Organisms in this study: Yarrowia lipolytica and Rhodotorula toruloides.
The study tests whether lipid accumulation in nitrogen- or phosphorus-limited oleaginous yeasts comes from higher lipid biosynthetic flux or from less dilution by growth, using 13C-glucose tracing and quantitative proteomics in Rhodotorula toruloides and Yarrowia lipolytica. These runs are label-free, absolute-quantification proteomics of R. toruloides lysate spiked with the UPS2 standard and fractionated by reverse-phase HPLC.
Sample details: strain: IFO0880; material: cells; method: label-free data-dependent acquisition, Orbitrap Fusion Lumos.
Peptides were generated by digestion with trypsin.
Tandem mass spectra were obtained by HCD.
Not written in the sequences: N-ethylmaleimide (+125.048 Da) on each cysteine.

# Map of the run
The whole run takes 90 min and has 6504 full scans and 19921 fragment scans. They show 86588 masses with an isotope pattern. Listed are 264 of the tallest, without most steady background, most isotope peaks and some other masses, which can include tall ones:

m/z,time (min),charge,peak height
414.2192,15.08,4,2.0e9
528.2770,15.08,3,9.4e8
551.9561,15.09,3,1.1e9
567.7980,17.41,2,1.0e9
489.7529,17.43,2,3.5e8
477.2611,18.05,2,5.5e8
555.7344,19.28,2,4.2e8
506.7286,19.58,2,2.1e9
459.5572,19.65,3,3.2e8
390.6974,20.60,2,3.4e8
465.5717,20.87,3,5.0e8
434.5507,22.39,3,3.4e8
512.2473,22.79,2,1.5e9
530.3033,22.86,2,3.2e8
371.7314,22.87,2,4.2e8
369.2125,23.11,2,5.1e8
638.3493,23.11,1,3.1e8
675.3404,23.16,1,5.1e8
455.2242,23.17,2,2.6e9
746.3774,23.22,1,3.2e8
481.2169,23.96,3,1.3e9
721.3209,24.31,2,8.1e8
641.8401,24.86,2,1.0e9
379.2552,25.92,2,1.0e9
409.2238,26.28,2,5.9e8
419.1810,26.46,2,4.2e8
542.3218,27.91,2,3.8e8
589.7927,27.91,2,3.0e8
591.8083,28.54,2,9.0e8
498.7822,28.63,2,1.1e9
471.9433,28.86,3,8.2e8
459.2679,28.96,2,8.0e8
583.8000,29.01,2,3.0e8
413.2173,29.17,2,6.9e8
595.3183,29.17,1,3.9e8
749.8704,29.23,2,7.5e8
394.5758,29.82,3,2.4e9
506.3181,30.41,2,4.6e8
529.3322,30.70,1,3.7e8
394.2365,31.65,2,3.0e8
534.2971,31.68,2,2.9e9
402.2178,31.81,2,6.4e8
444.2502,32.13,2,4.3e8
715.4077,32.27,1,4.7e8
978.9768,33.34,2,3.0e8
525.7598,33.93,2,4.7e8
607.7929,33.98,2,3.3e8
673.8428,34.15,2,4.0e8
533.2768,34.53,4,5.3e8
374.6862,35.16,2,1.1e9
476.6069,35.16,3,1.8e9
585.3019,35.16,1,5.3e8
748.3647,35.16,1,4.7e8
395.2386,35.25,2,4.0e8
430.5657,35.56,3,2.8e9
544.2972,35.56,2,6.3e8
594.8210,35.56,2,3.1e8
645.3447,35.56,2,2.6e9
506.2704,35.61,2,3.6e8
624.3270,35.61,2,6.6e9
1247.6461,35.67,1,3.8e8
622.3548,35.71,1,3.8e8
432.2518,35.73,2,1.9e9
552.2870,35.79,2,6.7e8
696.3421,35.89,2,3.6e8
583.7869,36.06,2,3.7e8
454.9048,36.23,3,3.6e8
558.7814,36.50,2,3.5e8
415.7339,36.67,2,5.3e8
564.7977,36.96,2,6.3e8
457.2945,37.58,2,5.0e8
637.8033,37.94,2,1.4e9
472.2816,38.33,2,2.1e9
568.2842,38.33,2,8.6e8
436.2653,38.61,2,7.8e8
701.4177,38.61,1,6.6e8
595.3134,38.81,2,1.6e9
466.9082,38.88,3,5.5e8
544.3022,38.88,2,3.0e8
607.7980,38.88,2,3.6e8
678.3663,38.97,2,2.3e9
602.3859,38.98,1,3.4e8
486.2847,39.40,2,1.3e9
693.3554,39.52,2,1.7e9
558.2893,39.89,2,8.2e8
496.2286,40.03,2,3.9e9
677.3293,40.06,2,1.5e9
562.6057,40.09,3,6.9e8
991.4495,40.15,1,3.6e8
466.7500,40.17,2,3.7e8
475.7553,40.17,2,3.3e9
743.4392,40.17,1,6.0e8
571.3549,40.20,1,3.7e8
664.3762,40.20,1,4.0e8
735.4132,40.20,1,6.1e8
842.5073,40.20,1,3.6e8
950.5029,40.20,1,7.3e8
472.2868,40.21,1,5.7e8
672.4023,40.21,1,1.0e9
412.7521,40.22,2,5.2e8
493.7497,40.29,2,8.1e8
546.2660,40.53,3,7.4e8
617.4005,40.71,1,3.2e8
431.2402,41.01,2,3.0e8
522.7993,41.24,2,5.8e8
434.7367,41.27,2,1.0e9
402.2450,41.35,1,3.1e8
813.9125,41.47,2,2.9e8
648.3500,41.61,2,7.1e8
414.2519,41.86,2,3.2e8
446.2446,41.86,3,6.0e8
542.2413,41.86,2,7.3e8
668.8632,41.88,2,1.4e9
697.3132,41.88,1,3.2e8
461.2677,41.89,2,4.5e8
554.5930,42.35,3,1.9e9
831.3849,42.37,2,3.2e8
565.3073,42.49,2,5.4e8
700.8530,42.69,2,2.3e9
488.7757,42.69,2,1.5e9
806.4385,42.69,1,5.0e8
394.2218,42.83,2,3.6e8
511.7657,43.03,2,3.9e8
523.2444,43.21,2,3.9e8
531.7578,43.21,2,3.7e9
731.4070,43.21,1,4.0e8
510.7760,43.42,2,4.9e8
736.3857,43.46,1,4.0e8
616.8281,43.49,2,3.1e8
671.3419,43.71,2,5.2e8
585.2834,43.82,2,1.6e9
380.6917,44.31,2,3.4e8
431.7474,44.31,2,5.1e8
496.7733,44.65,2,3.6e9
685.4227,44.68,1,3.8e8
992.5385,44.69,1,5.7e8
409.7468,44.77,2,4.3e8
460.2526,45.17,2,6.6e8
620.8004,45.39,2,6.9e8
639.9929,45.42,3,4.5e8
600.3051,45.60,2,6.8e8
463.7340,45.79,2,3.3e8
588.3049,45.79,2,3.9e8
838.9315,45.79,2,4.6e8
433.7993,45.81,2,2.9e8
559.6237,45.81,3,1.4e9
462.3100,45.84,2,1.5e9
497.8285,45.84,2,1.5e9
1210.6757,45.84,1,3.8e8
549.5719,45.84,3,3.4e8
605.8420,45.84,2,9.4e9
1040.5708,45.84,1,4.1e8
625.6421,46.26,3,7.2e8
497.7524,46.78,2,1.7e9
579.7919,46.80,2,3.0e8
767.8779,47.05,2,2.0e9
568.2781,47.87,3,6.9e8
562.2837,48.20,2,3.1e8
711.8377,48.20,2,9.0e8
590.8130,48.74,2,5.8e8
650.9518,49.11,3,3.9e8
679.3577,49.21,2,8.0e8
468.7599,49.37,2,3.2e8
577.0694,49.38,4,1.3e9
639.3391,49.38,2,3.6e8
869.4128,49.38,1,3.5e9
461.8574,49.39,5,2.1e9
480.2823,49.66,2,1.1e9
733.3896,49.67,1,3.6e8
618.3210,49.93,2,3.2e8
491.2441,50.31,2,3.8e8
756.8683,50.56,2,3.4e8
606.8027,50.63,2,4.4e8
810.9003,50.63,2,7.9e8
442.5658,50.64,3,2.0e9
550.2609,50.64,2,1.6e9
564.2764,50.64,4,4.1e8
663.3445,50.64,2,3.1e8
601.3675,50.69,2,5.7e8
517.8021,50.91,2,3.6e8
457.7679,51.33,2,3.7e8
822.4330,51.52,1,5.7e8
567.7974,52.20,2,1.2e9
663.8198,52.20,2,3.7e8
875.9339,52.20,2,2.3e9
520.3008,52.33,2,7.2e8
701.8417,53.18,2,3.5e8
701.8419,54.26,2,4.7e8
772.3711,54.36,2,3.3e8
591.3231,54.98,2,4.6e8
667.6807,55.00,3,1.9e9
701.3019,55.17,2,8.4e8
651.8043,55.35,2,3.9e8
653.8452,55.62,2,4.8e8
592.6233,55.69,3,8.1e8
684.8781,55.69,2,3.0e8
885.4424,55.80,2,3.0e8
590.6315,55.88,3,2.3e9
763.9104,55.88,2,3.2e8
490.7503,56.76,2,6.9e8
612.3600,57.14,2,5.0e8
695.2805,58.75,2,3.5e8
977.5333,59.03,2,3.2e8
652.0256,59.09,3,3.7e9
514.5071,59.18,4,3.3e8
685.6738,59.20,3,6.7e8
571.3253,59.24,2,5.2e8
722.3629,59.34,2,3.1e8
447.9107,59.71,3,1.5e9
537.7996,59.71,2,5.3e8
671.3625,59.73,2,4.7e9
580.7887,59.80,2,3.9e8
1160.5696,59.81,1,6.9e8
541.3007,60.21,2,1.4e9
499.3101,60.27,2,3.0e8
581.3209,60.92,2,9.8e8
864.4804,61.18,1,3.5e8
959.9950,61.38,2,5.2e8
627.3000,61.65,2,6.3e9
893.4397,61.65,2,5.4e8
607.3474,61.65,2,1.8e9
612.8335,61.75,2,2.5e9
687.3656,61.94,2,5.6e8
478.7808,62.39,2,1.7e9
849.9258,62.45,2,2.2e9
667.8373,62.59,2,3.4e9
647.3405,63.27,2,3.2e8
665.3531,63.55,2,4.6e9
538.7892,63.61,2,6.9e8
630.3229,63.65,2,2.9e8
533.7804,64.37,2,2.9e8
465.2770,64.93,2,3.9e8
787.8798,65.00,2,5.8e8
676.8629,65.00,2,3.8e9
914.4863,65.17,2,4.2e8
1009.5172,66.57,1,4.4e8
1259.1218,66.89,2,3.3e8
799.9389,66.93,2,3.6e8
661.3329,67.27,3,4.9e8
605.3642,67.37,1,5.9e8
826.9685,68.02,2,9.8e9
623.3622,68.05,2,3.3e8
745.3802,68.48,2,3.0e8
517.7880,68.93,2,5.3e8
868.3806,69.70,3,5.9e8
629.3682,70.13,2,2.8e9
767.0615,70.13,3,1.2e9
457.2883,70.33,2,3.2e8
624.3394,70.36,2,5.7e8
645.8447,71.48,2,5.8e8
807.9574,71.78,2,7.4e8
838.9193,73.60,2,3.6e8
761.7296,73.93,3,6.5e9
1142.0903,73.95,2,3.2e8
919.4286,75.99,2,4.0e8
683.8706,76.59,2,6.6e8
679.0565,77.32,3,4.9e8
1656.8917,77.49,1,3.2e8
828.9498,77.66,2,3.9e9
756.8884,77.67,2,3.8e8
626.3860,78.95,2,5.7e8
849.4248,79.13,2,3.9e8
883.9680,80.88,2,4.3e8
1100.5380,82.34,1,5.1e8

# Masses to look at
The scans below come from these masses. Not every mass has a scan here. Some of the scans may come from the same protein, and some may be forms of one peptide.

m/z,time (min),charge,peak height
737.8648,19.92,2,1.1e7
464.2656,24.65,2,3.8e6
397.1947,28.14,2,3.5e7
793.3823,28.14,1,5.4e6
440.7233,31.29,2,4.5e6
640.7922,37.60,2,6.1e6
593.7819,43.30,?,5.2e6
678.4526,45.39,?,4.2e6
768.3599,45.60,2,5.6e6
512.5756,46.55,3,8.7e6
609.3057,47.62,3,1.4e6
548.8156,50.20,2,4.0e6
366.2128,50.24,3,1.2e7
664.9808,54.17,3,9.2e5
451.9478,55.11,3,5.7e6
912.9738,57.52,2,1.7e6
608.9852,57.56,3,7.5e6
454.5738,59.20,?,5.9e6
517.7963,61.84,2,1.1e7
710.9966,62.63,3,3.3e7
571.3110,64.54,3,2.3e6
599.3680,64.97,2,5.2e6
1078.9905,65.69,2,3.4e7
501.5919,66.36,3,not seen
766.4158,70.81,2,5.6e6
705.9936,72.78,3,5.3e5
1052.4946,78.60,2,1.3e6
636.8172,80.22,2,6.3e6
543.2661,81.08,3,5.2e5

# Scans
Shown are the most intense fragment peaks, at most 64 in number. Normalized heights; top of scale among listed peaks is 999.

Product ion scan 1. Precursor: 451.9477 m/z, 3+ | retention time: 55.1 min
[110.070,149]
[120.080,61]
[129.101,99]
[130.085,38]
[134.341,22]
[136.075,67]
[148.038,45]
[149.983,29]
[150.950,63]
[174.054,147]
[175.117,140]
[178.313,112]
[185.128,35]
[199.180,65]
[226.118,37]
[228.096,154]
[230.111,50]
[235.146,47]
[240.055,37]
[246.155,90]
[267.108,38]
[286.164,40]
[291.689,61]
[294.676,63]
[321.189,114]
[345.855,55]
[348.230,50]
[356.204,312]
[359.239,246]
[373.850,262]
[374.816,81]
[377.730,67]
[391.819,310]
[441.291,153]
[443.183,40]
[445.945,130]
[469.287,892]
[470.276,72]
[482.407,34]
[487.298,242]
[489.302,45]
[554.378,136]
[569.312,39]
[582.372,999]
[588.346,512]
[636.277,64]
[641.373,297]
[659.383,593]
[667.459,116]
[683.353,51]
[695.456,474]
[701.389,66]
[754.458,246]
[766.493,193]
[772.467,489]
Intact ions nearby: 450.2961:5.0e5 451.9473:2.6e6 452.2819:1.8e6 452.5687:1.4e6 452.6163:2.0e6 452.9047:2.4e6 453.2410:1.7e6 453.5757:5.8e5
Assignment: RAQLLLATQLAR [very strong, 99%]
Source protein: T-complex protein 1 subunit epsilon (FGENESH: predicted gene_17.4, A0A0K3CS15)
Assignments:
y1	175.12
internal LA	185.13
internal TQ	230.11
b4^2	235.15
y2	246.16
y5-NH3^2	286.16
b5^2	291.69
y5^2	294.68
y6-H2O^2	321.19
b6^2	348.23
b3	356.20
y3	359.24
y7-H2O^2	377.73
a4	441.29
p-H2O^3	445.95
b4	469.29
y4-NH3	470.28
y4	487.30
b9-H2O^2	489.30
a5	554.38
b5	582.37
y5	588.35
y6-H2O	641.37
y6	659.38
a6	667.46
b6	695.46
y7-H2O	754.46
b7	766.49
y7	772.47

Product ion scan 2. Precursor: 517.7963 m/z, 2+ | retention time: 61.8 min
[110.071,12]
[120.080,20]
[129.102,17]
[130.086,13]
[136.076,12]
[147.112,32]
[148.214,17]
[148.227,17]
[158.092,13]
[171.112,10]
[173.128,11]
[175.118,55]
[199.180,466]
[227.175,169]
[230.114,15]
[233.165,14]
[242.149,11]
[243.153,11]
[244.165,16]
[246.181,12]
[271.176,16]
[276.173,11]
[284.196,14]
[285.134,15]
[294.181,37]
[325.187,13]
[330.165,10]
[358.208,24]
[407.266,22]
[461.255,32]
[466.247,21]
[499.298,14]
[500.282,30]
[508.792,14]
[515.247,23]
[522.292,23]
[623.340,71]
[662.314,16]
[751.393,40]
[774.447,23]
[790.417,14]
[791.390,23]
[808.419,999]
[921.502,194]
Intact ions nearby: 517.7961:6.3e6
Assignment: LLGQTDLFK [very strong, 99%]
Source protein: BY PROTMAP: gi|472584647|gb|EMS22233.1| chromatin remodelling complex ATPase chain ISW1 [Rhodosporidium toruloides NP11] gi|647399247|emb|CDR43812.1| RHTO0S08e06172g1_1 [Rhodosporidium toruloides] (FGENESH: predicted gene_5.508, A0A0K3CEV6)
Assignments:
F immonium	120.08
y1-H2O	129.10
y1-NH3	130.09
y1	147.11
internal LG	171.11
a2	199.18
b2	227.18
internal QT	230.11
b3	284.20
y2	294.18
internal TDL	330.17
y3	407.27
y8^2	461.26
p-H2O^2	508.79
y4	522.29
y5	623.34
y6	751.39
y7-NH3	791.39
y7	808.42
y8	921.50

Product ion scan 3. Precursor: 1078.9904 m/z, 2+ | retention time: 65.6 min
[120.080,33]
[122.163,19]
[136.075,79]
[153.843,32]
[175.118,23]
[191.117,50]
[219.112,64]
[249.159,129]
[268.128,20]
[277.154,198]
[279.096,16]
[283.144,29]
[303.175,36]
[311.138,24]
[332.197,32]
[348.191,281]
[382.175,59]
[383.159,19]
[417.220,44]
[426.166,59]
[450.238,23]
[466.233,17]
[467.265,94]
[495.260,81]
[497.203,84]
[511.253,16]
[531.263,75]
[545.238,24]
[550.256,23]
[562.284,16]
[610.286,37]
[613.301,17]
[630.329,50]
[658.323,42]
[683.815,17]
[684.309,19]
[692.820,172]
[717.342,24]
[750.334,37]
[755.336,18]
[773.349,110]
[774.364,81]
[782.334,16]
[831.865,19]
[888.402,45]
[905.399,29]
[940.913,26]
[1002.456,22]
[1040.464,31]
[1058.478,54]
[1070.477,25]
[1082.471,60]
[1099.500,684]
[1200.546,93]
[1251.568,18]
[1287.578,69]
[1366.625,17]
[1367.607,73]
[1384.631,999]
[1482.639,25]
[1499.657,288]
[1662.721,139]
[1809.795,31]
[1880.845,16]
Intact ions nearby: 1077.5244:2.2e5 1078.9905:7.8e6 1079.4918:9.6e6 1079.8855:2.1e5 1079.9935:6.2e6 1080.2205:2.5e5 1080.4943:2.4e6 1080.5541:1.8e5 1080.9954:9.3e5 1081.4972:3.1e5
Assignment: YLAFYDPSTPNNGWNNQR [very strong, 99%]
Source protein: Proteophosphoglycan ppg4 (AAT19DRAFT_10993, A0A2S9ZYJ9)
Assignments:
F immonium	120.08
Y immonium	136.08
y1	175.12
internal AF-CO	191.12
internal AF	219.11
a2	249.16
b2	277.15
internal YD	279.10
internal FY-CO	283.14
y2	303.18
internal FY	311.14
internal LAF	332.20
b3	348.19
internal AFY	382.18
y3	417.22
internal FYD	426.17
a4	467.27
b4	495.26
internal AFYD	497.20
y4	531.26
y9^2	550.26
a5	630.33
b5	658.32
y12-H2O^2	683.82
y12-NH3^2	684.31
y12^2	692.82
y5	717.34
y13^2	750.33
b6-H2O	755.34
b6	773.35
y6	774.36
y14^2	831.87
y7	888.40
y15^2	905.40
y16^2	940.91
y8	1002.46
b9-H2O	1040.46
b9	1058.48
p-NH3^2	1070.48
y9-NH3	1082.47
y9	1099.50
y10	1200.55
b11-H2O	1251.57
y11	1287.58
y12-H2O	1366.63
y12-NH3	1367.61
y12	1384.63
y13-NH3	1482.64
y13	1499.66
y14	1662.72
y15	1809.80

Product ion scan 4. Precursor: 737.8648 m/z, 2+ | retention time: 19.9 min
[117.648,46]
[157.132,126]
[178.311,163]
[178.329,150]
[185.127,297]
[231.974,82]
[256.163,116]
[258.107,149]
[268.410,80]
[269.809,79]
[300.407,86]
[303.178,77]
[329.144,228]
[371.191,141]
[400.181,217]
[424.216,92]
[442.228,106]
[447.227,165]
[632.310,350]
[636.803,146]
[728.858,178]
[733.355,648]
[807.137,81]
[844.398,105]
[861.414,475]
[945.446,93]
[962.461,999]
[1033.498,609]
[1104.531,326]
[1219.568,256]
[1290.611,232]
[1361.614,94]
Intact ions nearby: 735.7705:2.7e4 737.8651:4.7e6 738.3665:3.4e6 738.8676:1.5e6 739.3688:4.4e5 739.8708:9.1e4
Assignment: IAADAATQTGQGSGAR [very strong, 99%]
Source protein: Proteophosphoglycan ppg4 (FGENESH: predicted gene_10.181, A0A0K3CKL2)
Assignments:
a2	157.13
b2	185.13
b3	256.16
internal AAD	258.11
y3	303.18
internal AADA	329.14
b4	371.19
b5-H2O	424.22
b5	442.23
y5	447.23
y7	632.31
y14-H2O^2	636.80
p-H2O^2	728.86
y8	733.36
y9-NH3	844.40
y9	861.41
y10-NH3	945.45
y10	962.46
y11	1033.50
y12	1104.53
y13	1219.57
y14	1290.61
y15	1361.61

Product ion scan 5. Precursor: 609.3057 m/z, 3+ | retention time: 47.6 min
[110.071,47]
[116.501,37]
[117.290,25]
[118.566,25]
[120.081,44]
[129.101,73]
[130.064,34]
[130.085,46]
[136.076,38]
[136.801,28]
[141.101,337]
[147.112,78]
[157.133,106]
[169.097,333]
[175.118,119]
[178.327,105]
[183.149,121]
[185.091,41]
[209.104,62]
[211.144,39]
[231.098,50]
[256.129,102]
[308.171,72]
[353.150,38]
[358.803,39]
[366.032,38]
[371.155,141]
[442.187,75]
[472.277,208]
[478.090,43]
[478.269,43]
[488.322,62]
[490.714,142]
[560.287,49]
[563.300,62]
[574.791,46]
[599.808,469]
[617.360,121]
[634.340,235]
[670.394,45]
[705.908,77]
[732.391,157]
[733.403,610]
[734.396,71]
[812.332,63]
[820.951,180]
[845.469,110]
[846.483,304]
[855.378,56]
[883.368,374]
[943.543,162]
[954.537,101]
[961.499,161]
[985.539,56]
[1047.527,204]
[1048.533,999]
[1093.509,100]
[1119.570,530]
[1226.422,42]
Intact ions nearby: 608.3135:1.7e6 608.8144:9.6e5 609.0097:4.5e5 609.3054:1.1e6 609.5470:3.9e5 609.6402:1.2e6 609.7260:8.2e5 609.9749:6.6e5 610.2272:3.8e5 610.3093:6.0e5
Assignment: AWTHSDNAPIVATDSIK [strong, 90%]
Source protein: Uricase (RHTO0S_17e00760g, A0A061BG14)
Assignments:
H immonium	110.07
y1-H2O	129.10
y1-NH3	130.09
y1	147.11
b8^2	442.19
y9^2	472.28
b9^2	490.71
y5	563.30
y6	634.34
y7	733.40
b7	812.33
y8	846.48
a8	855.38
b8	883.37
y9	943.54
b10	1093.51

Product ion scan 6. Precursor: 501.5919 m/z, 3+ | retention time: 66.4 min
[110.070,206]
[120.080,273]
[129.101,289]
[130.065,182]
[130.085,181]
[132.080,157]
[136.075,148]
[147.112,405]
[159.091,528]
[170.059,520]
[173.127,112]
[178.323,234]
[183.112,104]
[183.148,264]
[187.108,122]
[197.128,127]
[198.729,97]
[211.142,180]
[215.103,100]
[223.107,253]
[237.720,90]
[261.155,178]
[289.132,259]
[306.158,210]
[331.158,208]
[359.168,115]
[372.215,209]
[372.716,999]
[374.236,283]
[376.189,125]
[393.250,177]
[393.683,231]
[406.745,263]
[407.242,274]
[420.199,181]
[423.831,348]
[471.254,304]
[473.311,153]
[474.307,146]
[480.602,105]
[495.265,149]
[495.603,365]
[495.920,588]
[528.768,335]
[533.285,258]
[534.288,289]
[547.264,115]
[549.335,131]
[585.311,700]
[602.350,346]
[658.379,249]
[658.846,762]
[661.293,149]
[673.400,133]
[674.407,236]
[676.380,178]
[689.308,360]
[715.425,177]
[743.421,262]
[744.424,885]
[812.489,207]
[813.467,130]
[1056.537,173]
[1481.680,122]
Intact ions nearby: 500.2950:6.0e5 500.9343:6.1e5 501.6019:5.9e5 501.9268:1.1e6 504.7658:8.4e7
Assignment: WFLDGAHTVESLK [very strong, 99%]
Source protein: Folylpolyglutamate synthase (AAT19DRAFT_14803, A0A2T0A8V6)
Assignments:
H immonium	110.07
F immonium	120.08
y1-H2O	129.10
y1-NH3	130.09
y1	147.11
W immonium	159.09
a2	306.16
y9^2	471.25
p-NH3^3	495.92
y10^2	528.77
y11^2	585.31
y6-H2O	658.38
y12^2	658.85
y6	676.38
y10	1056.54

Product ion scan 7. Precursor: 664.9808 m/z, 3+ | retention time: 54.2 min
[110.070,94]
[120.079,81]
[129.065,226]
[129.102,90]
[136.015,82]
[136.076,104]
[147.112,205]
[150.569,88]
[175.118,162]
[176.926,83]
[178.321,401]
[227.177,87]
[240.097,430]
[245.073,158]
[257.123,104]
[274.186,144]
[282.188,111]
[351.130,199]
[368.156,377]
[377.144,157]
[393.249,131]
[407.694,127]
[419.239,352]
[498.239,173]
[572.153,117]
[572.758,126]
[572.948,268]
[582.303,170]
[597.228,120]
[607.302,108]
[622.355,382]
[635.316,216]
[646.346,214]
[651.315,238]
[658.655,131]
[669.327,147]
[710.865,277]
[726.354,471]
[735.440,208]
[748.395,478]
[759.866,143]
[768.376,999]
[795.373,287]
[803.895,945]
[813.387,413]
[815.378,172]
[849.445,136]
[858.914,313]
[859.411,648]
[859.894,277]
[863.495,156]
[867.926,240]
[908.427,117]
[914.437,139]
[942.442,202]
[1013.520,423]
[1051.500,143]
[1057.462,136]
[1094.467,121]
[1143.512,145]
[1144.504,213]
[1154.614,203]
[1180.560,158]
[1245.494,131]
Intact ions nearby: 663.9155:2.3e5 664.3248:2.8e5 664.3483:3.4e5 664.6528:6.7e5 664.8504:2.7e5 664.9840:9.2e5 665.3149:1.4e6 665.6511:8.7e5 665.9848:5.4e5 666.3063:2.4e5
Assignment: DRVTYITSDESGSYPFR [very strong, 99%]
Source protein: Proteophosphoglycan ppg4 (AAT19DRAFT_10993, A0A2S9ZYJ9)
Assignments:
F immonium	120.08
Y immonium	136.08
y1	175.12
y3	419.24
y10^2	572.76
y4	582.30
b5	635.32
y5-H2O	651.32
y5	669.33
y6	726.35
b6	748.40
y7-H2O	795.37
y7	813.39
b7	849.45
y8	942.44
b9	1051.50
y9	1057.46
y10	1144.50
b10	1180.56
Further peaks fit a co-eluting peptide: EQQADEHYQQITQFVK, charge 3, m/z 664.65; its peaks: y1 147.11, y3 393.25, y5 622.36, y6 735.44, y7 863.50, y9 1154.61

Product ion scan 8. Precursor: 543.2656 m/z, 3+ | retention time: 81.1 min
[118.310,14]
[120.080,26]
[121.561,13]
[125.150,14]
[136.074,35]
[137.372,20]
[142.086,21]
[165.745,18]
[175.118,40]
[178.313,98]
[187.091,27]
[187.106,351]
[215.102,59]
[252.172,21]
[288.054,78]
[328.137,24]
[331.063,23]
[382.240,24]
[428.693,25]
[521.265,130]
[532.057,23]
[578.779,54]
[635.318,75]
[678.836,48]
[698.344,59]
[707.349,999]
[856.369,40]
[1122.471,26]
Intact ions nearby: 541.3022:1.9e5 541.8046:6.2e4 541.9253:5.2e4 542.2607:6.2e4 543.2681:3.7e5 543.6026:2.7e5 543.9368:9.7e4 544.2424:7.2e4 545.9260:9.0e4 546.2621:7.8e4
Assignment: DVGSLDFGFPFRDR [strong, 90%]
Source protein: Proteophosphoglycan ppg4 (FGENESH: predicted gene_10.181, A0A0K3CKL2)
Assignments:
F immonium	120.08
y1	175.12
a2	187.11
b2	215.10
y8^2	521.27
y9^2	578.78
y10^2	635.32
y11^2	678.84
y12-H2O^2	698.34
y12^2	707.35

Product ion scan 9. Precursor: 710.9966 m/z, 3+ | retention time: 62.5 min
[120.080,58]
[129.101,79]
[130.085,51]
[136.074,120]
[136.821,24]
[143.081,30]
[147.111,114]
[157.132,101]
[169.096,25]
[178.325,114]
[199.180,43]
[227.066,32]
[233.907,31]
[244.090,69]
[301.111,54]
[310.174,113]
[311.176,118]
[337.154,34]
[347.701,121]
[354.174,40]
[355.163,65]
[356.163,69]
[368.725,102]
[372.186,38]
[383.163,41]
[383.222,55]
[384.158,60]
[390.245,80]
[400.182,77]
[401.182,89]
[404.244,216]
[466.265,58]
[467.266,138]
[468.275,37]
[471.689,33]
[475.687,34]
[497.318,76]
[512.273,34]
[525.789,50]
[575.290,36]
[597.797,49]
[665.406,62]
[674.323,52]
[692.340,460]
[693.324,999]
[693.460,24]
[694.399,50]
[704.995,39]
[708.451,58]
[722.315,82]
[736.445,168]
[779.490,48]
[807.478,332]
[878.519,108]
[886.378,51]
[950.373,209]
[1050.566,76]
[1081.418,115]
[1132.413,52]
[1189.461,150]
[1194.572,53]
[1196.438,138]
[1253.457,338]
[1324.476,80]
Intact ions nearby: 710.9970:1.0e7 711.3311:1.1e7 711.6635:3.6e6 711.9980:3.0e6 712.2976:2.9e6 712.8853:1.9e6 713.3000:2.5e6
Assignment: LNRLPAAAAGDMCM[Oxidation]CTVK [very strong, 99%]
Source protein: 60S ribosomal protein l23 (FGENESH: predicted gene_9.274, A0A061AUT5)
Assignments:
y1-H2O	129.10
y1-NH3	130.09
y1	147.11
internal AGD	244.09
b7^2	368.73
b8^2	404.24
b10^2	468.28
y6^2	475.69
b4	497.32
b11^2	525.79
y4	575.29
b6	665.41
p-H2O^3	705.00
a7	708.45
y5	722.32
b7	736.45
a8	779.49
b8	807.48
b9	878.52
y6-CH4SO	886.38
y6	950.37
b11	1050.57
y7	1081.42
y9-CH4SO	1189.46
y8	1196.44
y9	1253.46

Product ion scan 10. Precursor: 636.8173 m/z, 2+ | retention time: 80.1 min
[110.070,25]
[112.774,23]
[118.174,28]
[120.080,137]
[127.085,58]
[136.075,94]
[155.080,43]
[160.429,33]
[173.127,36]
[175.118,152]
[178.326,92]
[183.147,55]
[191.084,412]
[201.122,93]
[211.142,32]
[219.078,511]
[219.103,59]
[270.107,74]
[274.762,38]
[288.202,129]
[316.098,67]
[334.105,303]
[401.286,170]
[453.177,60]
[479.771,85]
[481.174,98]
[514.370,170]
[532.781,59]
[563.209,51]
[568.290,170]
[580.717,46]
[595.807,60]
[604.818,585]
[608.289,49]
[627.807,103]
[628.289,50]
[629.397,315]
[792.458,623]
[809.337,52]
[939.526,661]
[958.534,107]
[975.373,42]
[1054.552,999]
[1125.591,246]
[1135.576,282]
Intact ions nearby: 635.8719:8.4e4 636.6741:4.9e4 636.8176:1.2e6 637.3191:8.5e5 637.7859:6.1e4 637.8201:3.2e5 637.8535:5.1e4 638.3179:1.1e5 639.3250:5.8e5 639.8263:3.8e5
Assignment: M[Oxidation]ADFYDILIR [very strong, 99%]
Source protein: Proteophosphoglycan ppg4 (AAT19DRAFT_10993, A0A2S9ZYJ9)
Assignments:
F immonium	120.08
Y immonium	136.08
b2-CH4SO	155.08
y1	175.12
a2	191.08
b2	219.08
b3-CH4SO	270.11
y2	288.20
b3-H2O	316.10
b3	334.11
y3	401.29
a4	453.18
b4	481.17
y4	514.37
p-CH4SO^2	604.82
p-H2O^2	627.81
y5	629.40
y6	792.46
y7	939.53
y8	1054.55
y9	1125.59

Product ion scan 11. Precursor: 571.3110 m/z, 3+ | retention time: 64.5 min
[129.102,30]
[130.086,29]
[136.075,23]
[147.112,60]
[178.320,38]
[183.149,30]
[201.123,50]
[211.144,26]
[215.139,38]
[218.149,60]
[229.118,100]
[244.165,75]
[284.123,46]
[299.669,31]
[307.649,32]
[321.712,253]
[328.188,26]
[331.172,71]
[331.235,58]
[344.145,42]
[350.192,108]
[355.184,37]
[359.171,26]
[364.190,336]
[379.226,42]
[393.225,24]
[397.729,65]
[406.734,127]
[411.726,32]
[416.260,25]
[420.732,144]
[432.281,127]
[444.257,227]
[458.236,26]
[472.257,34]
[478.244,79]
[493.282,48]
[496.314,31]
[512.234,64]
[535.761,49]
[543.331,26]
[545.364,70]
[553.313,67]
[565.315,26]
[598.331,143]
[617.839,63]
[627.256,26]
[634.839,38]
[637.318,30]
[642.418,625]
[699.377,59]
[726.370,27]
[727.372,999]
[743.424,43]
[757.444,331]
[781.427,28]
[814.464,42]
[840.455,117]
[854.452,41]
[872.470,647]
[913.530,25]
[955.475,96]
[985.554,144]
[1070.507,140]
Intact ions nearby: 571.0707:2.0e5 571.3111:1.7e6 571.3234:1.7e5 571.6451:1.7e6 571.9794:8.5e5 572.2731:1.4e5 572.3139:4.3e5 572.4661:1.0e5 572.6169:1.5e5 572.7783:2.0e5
Assignment: SSRLPGELDDPLTLAK [very strong, 99%]
Source protein: BY PROTMAP: gi|647395139|emb|CDR36340.1| RHTO0S02e00650g1_1 [Rhodosporidium toruloides] (FGENESH: predicted gene_17.187, A0A0K3CR44)
Assignments:
y1-H2O	129.10
y1-NH3	130.09
y1	147.11
internal LP-CO	183.15
y2-NH3	201.12
internal LP	211.14
internal LT	215.14
y2	218.15
internal LD	229.12
internal PGE	284.12
b6^2	299.67
y6^2	321.71
b3	331.17
y3	331.24
internal LDD	344.15
b7-H2O^2	355.18
b7^2	364.19
y7^2	379.23
b8-H2O^2	411.73
a4	416.26
b8^2	420.73
y4	432.28
b4	444.26
b9^2	478.24
y9^2	493.28
internal PLTLA	496.31
internal PGELD	512.23
b10^2	535.76
y5	545.36
b6	598.33
y12^2	634.84
y6	642.42
a7	699.38
b7	727.37
y7	757.44
b8	840.46
y8	872.47
b9	955.48
y9	985.55
b10	1070.51

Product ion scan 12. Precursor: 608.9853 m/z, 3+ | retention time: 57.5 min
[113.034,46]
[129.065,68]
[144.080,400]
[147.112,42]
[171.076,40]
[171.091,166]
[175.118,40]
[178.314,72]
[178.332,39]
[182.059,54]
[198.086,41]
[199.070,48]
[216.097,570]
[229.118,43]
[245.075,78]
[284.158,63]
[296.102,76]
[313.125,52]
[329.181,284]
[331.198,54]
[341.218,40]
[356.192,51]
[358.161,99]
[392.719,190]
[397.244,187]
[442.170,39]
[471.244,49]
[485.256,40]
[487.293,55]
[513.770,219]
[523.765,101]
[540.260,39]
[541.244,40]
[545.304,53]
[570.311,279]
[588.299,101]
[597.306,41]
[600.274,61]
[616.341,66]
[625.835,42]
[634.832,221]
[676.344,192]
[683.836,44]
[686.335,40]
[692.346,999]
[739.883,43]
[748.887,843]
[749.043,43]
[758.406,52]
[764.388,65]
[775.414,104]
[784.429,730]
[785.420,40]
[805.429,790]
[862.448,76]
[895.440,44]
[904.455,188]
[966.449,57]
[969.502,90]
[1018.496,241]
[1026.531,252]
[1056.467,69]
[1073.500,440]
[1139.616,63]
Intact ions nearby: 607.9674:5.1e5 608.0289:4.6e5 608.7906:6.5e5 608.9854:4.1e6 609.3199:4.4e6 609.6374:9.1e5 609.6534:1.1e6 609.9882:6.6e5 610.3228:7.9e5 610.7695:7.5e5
Assignment: TNLLDELGGQPAERPSK [very strong, 99%]
Source protein: Proteophosphoglycan ppg4 (FGENESH: predicted gene_2.126, A0A0K3CD34)
Assignments:
y1	147.11
b2-H2O	198.09
b2-NH3	199.07
b2	216.10
internal LD	229.12
internal DE	245.08
b3	329.18
y3	331.20
internal NLL	341.22
internal LGGQ	356.19
internal LDE	358.16
y7^2	392.72
internal LLDE	471.24
y9^2	485.26
y4	487.29
y10^2	513.77
b5-NH3	540.26
y11^2	570.31
y5	616.34
y12^2	634.83
y13-NH3^2	683.84
b6	686.34
y13^2	692.35
y14-H2O^2	739.88
y14^2	748.89
y7	784.43
y15^2	805.43
y16^2	862.45
y9	969.50
y10	1026.53
y11	1139.62

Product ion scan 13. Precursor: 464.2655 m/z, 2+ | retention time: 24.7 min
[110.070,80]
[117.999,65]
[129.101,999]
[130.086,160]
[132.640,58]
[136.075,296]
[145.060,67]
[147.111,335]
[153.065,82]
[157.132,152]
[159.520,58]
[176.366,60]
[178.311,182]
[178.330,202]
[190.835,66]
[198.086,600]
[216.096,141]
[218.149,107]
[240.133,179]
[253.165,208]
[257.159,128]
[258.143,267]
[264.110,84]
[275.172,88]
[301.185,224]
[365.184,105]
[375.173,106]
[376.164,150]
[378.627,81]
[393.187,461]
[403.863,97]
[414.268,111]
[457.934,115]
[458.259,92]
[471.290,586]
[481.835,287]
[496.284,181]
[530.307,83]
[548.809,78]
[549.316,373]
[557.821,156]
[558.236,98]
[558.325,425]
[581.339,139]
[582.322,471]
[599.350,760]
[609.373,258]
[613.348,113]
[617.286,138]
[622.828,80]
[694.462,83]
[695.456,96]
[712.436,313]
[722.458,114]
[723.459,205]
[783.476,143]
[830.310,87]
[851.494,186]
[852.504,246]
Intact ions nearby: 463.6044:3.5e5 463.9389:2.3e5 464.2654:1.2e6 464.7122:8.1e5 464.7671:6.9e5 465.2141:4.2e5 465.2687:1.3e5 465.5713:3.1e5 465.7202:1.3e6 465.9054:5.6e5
Assignment: GSAIQGPVAK [very strong, 99%]
Source protein: 60S ribosomal protein l23 (FGENESH: predicted gene_9.274, A0A061AUT5)
Assignments:
y1-H2O	129.10
y1-NH3	130.09
b2	145.06
y1	147.11
b3-H2O	198.09
b3	216.10
y2	218.15
y4	414.27
y5	471.29
y6-NH3	582.32
y6	599.35
y7	712.44
y8	783.48
y9-H2O	852.50

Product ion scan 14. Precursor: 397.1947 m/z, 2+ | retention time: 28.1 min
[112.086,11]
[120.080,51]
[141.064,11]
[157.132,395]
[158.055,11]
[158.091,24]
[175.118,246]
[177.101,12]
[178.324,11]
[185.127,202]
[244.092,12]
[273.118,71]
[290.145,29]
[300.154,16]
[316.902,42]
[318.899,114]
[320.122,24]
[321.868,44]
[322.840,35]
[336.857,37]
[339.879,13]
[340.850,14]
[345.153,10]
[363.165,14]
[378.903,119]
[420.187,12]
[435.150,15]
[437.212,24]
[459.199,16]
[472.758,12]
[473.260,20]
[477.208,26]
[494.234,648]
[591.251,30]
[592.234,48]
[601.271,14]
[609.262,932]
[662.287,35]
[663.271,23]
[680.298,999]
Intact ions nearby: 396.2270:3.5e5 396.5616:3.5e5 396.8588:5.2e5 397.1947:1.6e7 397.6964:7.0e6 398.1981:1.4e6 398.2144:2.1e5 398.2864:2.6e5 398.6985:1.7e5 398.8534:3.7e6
Assignment: IADGFDR [very strong, 99%]
Source protein: T-complex protein 1 subunit epsilon (FGENESH: predicted gene_17.4, A0A0K3CS15)
Assignments:
R-NH3 immonium	112.09
F immonium	120.08
a2	157.13
y1-NH3	158.09
y1	175.12
b2	185.13
internal ADG	244.09
y2-NH3	273.12
y2	290.15
b3	300.15
internal DGF	320.12
y3-NH3	420.19
internal DGFD	435.15
y3	437.21
y4-NH3	477.21
y4	494.23
y5-H2O	591.25
y5-NH3	592.23
y5	609.26
y6-H2O	662.29
y6-NH3	663.27
y6	680.30

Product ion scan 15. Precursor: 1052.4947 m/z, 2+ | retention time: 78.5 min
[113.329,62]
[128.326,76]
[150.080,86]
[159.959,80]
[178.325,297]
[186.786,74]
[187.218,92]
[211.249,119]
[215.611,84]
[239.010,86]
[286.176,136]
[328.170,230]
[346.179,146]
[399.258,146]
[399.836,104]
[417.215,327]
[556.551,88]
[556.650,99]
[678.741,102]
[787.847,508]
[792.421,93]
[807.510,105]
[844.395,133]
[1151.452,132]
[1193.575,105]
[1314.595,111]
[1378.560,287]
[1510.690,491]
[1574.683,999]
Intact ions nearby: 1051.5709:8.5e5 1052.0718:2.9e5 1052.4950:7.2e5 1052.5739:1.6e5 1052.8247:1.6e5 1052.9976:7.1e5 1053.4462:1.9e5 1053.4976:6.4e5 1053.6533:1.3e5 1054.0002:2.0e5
Assignment: MTLALPVGAVM[Oxidation]NCADNSGAK [strong, 90%]
Source protein: 60S ribosomal protein l23 (FGENESH: predicted gene_9.274, A0A061AUT5)
Assignments:
internal TLA	286.18
b3-H2O	328.17
b3	346.18
internal TLAL	399.26
b4	417.22
y15^2	787.85
y16^2	844.40
y10	1151.45
y13	1378.56
y15-CH4SO	1510.69
y15	1574.68

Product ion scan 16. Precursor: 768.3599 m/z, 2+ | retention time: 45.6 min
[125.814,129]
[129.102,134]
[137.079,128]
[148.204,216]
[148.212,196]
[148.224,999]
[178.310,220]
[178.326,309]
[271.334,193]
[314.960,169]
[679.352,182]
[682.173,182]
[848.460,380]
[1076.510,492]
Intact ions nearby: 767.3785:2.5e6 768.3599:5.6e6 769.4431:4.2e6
Assignment: TGDSVCPDIYGRK [weak, 60%]
Source protein: Proteophosphoglycan ppg4 (AAT19DRAFT_10993, A0A2S9ZYJ9), if the peptide is right
Assignments:
y1-H2O	129.10
y7	848.46
y8	1076.51

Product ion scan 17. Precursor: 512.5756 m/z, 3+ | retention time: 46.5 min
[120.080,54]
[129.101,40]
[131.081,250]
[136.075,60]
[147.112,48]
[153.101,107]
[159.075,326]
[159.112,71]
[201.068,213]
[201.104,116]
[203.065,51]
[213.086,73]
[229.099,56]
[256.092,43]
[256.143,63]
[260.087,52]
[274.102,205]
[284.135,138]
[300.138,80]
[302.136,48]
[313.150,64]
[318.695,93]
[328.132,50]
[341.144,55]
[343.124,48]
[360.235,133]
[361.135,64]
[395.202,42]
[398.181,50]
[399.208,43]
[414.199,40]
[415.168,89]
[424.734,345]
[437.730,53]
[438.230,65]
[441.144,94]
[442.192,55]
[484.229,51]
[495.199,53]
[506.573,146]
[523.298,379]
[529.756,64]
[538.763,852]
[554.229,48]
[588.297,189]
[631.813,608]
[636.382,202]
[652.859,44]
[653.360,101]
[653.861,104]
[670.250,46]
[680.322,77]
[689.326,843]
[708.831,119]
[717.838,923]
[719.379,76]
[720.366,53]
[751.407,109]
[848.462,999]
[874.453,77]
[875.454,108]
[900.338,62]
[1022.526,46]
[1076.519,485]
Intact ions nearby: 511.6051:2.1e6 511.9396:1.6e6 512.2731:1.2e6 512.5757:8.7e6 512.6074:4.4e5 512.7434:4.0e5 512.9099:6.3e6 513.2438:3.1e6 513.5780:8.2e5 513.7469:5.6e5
Assignment: TGDSVCPDIYGRK [very strong, 99%]
Source protein: Proteophosphoglycan ppg4 (AAT19DRAFT_10993, A0A2S9ZYJ9)
Assignments:
y1-H2O	129.10
a2	131.08
Y immonium	136.08
y1	147.11
b2	159.08
internal DS	203.07
internal PD	213.09
b3-H2O	256.09
internal GDS	260.09
b3	274.10
internal VC-CO	300.14
internal DSV	302.14
y5^2	318.70
internal VC	328.13
b4-H2O	343.12
y3	360.24
b4	361.14
y7^2	424.73
internal CPD	441.14
b5-H2O	442.19
p-H2O^3	506.57
y4	523.30
y8-H2O^2	529.76
y8^2	538.76
internal CPDI	554.23
y9^2	588.30
y10^2	631.81
y5	636.38
b6-H2O	670.25
y11-H2O^2	680.32
y11^2	689.33
y12-H2O^2	708.83
y12^2	717.84
y6	751.41
y7	848.46
b8	900.34
y8	1076.52

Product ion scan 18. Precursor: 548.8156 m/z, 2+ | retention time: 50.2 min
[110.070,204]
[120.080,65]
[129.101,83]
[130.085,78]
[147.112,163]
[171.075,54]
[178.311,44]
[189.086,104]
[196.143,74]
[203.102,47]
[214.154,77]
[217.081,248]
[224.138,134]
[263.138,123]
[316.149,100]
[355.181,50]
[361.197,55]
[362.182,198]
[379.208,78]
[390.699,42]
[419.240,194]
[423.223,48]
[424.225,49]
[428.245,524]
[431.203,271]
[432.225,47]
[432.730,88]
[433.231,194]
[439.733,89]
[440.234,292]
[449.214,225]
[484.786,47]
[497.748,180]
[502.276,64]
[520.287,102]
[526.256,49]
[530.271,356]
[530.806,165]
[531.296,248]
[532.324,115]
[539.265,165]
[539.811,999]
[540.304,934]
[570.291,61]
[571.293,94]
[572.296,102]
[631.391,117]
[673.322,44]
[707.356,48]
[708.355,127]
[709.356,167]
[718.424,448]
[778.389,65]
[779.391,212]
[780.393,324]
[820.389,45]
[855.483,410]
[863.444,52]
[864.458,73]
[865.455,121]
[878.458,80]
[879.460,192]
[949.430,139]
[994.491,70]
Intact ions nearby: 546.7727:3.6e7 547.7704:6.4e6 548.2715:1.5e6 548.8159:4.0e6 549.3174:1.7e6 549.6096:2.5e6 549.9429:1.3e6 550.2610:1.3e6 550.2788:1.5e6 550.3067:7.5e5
Assignment: QLHSVLRPF [very strong, 99%]
Source protein: BY PROTMAP: gi|472584647|gb|EMS22233.1| chromatin remodelling complex ATPase chain ISW1 [Rhodosporidium toruloides NP11] gi|647399247|emb|CDR43812.1| RHTO0S08e06172g1_1 [Rhodosporidium toruloides] (FGENESH: predicted gene_5.508, A0A0K3CEV6)
Assignments:
H immonium	110.07
F immonium	120.08
a2	214.15
b2-H2O	224.14
y2	263.14
b3-H2O	361.20
b3-NH3	362.18
b3	379.21
y3	419.24
y7^2	428.25
b4-NH3	449.21
y8^2	484.79
y4	532.32
p-H2O^2	539.81
p-NH3^2	540.30
y5	631.39
y6	718.42
y7	855.48

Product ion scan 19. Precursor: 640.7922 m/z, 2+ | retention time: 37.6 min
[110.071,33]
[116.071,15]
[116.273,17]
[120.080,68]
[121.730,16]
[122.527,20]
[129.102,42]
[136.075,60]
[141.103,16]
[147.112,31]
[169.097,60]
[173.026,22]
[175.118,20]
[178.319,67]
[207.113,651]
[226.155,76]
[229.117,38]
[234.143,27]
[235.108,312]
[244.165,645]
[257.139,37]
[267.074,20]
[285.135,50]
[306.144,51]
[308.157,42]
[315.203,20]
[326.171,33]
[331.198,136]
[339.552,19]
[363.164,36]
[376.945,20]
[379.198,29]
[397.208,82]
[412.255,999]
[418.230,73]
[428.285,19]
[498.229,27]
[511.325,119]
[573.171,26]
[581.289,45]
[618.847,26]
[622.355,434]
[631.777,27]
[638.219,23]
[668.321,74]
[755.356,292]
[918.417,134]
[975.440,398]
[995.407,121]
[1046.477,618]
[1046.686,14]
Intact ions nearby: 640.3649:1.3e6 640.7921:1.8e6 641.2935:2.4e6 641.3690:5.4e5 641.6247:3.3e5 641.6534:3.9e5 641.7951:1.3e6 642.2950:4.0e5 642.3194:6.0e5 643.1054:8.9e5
Assignment: SFAGYSSYSPSK [very strong, 99%]
Source protein: 3-dehydrosphinganine reductase (FGENESH: predicted gene_11.255, A0A0K3CLT1)
Assignments:
F immonium	120.08
y1-H2O	129.10
Y immonium	136.08
y1	147.11
a2	207.11
y2	234.14
b2	235.11
b3	306.14
y3	331.20
b4	363.16
y4	418.23
y5	581.29
y6	668.32
y7	755.36
y8	918.42
y9	975.44
y10	1046.48

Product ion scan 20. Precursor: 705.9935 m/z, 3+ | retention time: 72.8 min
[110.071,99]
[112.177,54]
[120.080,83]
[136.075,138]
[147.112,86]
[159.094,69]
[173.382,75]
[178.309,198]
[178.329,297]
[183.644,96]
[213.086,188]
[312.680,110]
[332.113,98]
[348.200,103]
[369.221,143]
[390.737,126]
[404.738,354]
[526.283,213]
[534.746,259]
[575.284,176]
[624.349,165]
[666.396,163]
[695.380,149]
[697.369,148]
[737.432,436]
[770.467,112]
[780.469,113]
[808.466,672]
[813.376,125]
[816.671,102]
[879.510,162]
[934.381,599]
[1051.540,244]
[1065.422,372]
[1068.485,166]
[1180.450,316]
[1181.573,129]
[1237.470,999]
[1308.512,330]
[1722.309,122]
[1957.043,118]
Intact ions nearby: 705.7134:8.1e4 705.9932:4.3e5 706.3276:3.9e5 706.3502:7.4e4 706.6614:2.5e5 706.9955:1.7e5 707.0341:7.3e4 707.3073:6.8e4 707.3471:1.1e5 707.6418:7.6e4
Assignment: LN[Deamidated]RLPAAAAGDMCMCTVK [strong, 90%]
Source protein: 60S ribosomal protein l23 (FGENESH: predicted gene_9.274, A0A061AUT5)
Assignments:
y1	147.11
b7^2	369.22
b8^2	404.74
b11^2	526.28
y4	575.28
b6	666.40
b7	737.43
a8	780.47
b8	808.47
b9	879.51
y6	934.38
b11	1051.54
y7	1065.42
y8	1180.45
y9	1237.47
y10	1308.51

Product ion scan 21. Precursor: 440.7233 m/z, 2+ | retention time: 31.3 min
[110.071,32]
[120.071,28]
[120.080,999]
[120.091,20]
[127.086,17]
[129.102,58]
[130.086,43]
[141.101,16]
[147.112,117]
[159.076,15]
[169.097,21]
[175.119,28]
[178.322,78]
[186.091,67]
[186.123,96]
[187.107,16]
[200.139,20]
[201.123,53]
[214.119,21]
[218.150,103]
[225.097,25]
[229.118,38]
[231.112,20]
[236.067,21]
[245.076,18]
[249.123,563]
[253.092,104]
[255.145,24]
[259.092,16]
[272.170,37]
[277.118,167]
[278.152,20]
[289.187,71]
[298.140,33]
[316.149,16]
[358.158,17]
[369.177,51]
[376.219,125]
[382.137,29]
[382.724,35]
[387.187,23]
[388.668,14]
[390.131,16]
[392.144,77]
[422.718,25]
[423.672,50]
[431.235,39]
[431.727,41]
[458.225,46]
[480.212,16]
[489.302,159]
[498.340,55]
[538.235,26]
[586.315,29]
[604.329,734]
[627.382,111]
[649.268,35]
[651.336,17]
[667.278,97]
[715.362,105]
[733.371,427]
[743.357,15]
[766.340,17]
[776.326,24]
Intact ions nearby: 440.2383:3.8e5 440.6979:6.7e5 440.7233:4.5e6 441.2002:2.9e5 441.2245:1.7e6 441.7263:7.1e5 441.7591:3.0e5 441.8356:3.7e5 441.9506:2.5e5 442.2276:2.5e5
Assignment: FEDLSAAK [very strong, 99%]
Source protein: T-complex protein 1 subunit epsilon (FGENESH: predicted gene_17.4, A0A0K3CS15)
Assignments:
F immonium	120.08
y1-H2O	129.10
y1-NH3	130.09
y1	147.11
internal SA	159.08
y2-H2O	200.14
y2-NH3	201.12
y2	218.15
internal DL	229.12
internal ED	245.08
a2	249.12
b2	277.12
y3	289.19
internal DLS-H2O	298.14
internal DLS	316.15
internal EDL	358.16
y4	376.22
internal DLSA	387.19
b3	392.14
y5	489.30
y6-H2O	586.32
y6	604.33
y7-H2O	715.36
y7	733.37

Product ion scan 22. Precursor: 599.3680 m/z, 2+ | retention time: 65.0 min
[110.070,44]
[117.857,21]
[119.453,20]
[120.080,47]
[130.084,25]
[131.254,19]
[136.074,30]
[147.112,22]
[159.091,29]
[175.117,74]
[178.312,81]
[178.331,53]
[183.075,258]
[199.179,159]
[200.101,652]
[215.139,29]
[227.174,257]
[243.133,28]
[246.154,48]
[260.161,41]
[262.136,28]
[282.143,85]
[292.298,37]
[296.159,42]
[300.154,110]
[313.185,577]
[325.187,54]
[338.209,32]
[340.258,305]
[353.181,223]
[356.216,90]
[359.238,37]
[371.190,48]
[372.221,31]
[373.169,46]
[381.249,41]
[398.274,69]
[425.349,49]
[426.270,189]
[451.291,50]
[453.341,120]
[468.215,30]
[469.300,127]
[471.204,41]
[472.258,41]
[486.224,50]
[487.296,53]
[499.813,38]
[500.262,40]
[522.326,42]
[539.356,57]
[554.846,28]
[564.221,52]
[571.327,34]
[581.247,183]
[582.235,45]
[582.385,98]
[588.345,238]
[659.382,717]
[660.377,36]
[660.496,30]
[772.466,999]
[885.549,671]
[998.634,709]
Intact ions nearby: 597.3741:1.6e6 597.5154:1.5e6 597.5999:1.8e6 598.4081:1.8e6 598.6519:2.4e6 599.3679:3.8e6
Relative to scan 1, the neutral mass is about 156.10 Da lighter. Shared peaks include scan 1's y1, y2, y3, y4, y5, y6 and y7. Shifted by that mass: that scan's b3 to 200.10 (b2 here), b4 to 313.19 (b3 here), b5 to 426.27 (b4 here), b6 to 539.36 (b5 here).
Assignment: AQLLLATQLAR [very strong, 99%]
Source protein: T-complex protein 1 subunit epsilon (FGENESH: predicted gene_17.4, A0A0K3CS15)
Assignments:
y1	175.12
b2-NH3	183.08
internal LL-CO	199.18
b2	200.10
internal LL	227.17
y2	246.15
b3-NH3	296.16
b3	313.19
internal LLL	340.26
y3	359.24
a4	398.27
b4	426.27
y4	487.30
y9^2	499.81
b5-NH3	522.33
b5	539.36
y10-H2O^2	554.85
y5-NH3	571.33
y5	588.35
y6	659.38
y7	772.47
y8	885.55
y9	998.63

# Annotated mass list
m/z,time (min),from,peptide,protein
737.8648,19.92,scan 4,IAADAATQTGQGSGAR,Proteophosphoglycan ppg4 (A0A0K3CKL2)
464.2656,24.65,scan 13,GSAIQGPVAK,60S ribosomal protein l23 (A0A061AUT5)
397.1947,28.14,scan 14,IADGFDR,T-complex protein 1 subunit epsilon (A0A0K3CS15)
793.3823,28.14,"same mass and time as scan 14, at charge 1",IADGFDR,T-complex protein 1 subunit epsilon (A0A0K3CS15)
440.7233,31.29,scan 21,FEDLSAAK,T-complex protein 1 subunit epsilon (A0A0K3CS15)
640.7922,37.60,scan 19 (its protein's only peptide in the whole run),SFAGYSSYSPSK,3-dehydrosphinganine reductase (A0A0K3CLT1) (rests on one peptide)
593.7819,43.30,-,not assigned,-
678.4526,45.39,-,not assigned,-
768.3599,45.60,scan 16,TGDSVCPDIYGRK (uncertain),"Proteophosphoglycan ppg4 (A0A2S9ZYJ9), if the peptide is right"
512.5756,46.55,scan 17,TGDSVCPDIYGRK,Proteophosphoglycan ppg4 (A0A2S9ZYJ9)
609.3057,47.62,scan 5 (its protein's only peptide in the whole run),AWTHSDNAPIVATDSIK,Uricase (A0A061BG14) (rests on one peptide)
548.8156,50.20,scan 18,QLHSVLRPF,BY PROTMAP: gi|472584647|gb|EMS22233.1| chromatin remodelling complex ATPase chain ISW1 [Rhodosporidium toruloides NP11] gi|647399247|emb|CDR43812.1| RHTO0S08e06172g1_1 [Rhodosporidium toruloides] (A0A0K3CEV6)
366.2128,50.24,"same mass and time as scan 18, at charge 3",QLHSVLRPF,BY PROTMAP: gi|472584647|gb|EMS22233.1| chromatin remodelling complex ATPase chain ISW1 [Rhodosporidium toruloides NP11] gi|647399247|emb|CDR43812.1| RHTO0S08e06172g1_1 [Rhodosporidium toruloides] (A0A0K3CEV6)
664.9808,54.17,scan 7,DRVTYITSDESGSYPFR,Proteophosphoglycan ppg4 (A0A2S9ZYJ9)
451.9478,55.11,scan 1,RAQLLLATQLAR,T-complex protein 1 subunit epsilon (A0A0K3CS15)
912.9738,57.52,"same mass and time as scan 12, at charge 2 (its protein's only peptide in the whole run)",TNLLDELGGQPAERPSK,Proteophosphoglycan ppg4 (A0A0K3CD34) (rests on one peptide)
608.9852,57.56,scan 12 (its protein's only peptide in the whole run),TNLLDELGGQPAERPSK,Proteophosphoglycan ppg4 (A0A0K3CD34) (rests on one peptide)
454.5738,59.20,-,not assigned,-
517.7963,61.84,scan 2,LLGQTDLFK,BY PROTMAP: gi|472584647|gb|EMS22233.1| chromatin remodelling complex ATPase chain ISW1 [Rhodosporidium toruloides NP11] gi|647399247|emb|CDR43812.1| RHTO0S08e06172g1_1 [Rhodosporidium toruloides] (A0A0K3CEV6)
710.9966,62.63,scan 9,LNRLPAAAAGDMCM[Oxidation]CTVK,60S ribosomal protein l23 (A0A061AUT5)
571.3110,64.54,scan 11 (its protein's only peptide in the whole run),SSRLPGELDDPLTLAK,BY PROTMAP: gi|647395139|emb|CDR36340.1| RHTO0S02e00650g1_1 [Rhodosporidium toruloides] (A0A0K3CR44) (rests on one peptide)
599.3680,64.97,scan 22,AQLLLATQLAR,T-complex protein 1 subunit epsilon (A0A0K3CS15)
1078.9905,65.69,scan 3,YLAFYDPSTPNNGWNNQR,Proteophosphoglycan ppg4 (A0A2S9ZYJ9)
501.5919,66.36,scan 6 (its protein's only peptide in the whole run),WFLDGAHTVESLK,Folylpolyglutamate synthase (A0A2T0A8V6) (rests on one peptide)
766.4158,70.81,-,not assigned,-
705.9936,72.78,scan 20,LN[Deamidated]RLPAAAAGDMCMCTVK,60S ribosomal protein l23 (A0A061AUT5)
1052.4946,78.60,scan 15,MTLALPVGAVM[Oxidation]NCADNSGAK,60S ribosomal protein l23 (A0A061AUT5)
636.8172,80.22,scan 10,M[Oxidation]ADFYDILIR,Proteophosphoglycan ppg4 (A0A2S9ZYJ9)
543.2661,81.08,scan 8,DVGSLDFGFPFRDR,Proteophosphoglycan ppg4 (A0A0K3CKL2)

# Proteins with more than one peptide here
- Scans 1, 14, 21 and 22: 4 peptides of T-complex protein 1 subunit epsilon (FGENESH: predicted gene_17.4, A0A0K3CS15). These scans cover residues 136-142, 348-355 and 520-531 of its 548 residues.
- Scans 2 and 18: 2 peptides of BY PROTMAP: gi|472584647|gb|EMS22233.1| chromatin remodelling complex ATPase chain ISW1 [Rhodosporidium toruloides NP11] gi|647399247|emb|CDR43812.1| RHTO0S08e06172g1_1 [Rhodosporidium toruloides] (FGENESH: predicted gene_5.508, A0A0K3CEV6). These scans cover residues 119-127 and 439-447 of its 1156 residues.
- Scans 3, 7, 10 and 17: 4 peptides of Proteophosphoglycan ppg4 (AAT19DRAFT_10993, A0A2S9ZYJ9). These scans cover residues 509-518, 611-628, 837-853 and 924-936 of its 944 residues. Scan 16 may belong here too.
- Scans 4 and 8: 2 peptides of Proteophosphoglycan ppg4 (FGENESH: predicted gene_10.181, A0A0K3CKL2). These scans cover residues 45-74 of its 1353 residues.
- Scans 9, 13, 15 and 20: 3 peptides of 60S ribosomal protein l23 (FGENESH: predicted gene_9.274, A0A061AUT5). These scans cover residues 17-36, 50-67 and 115-124 of its 141 residues.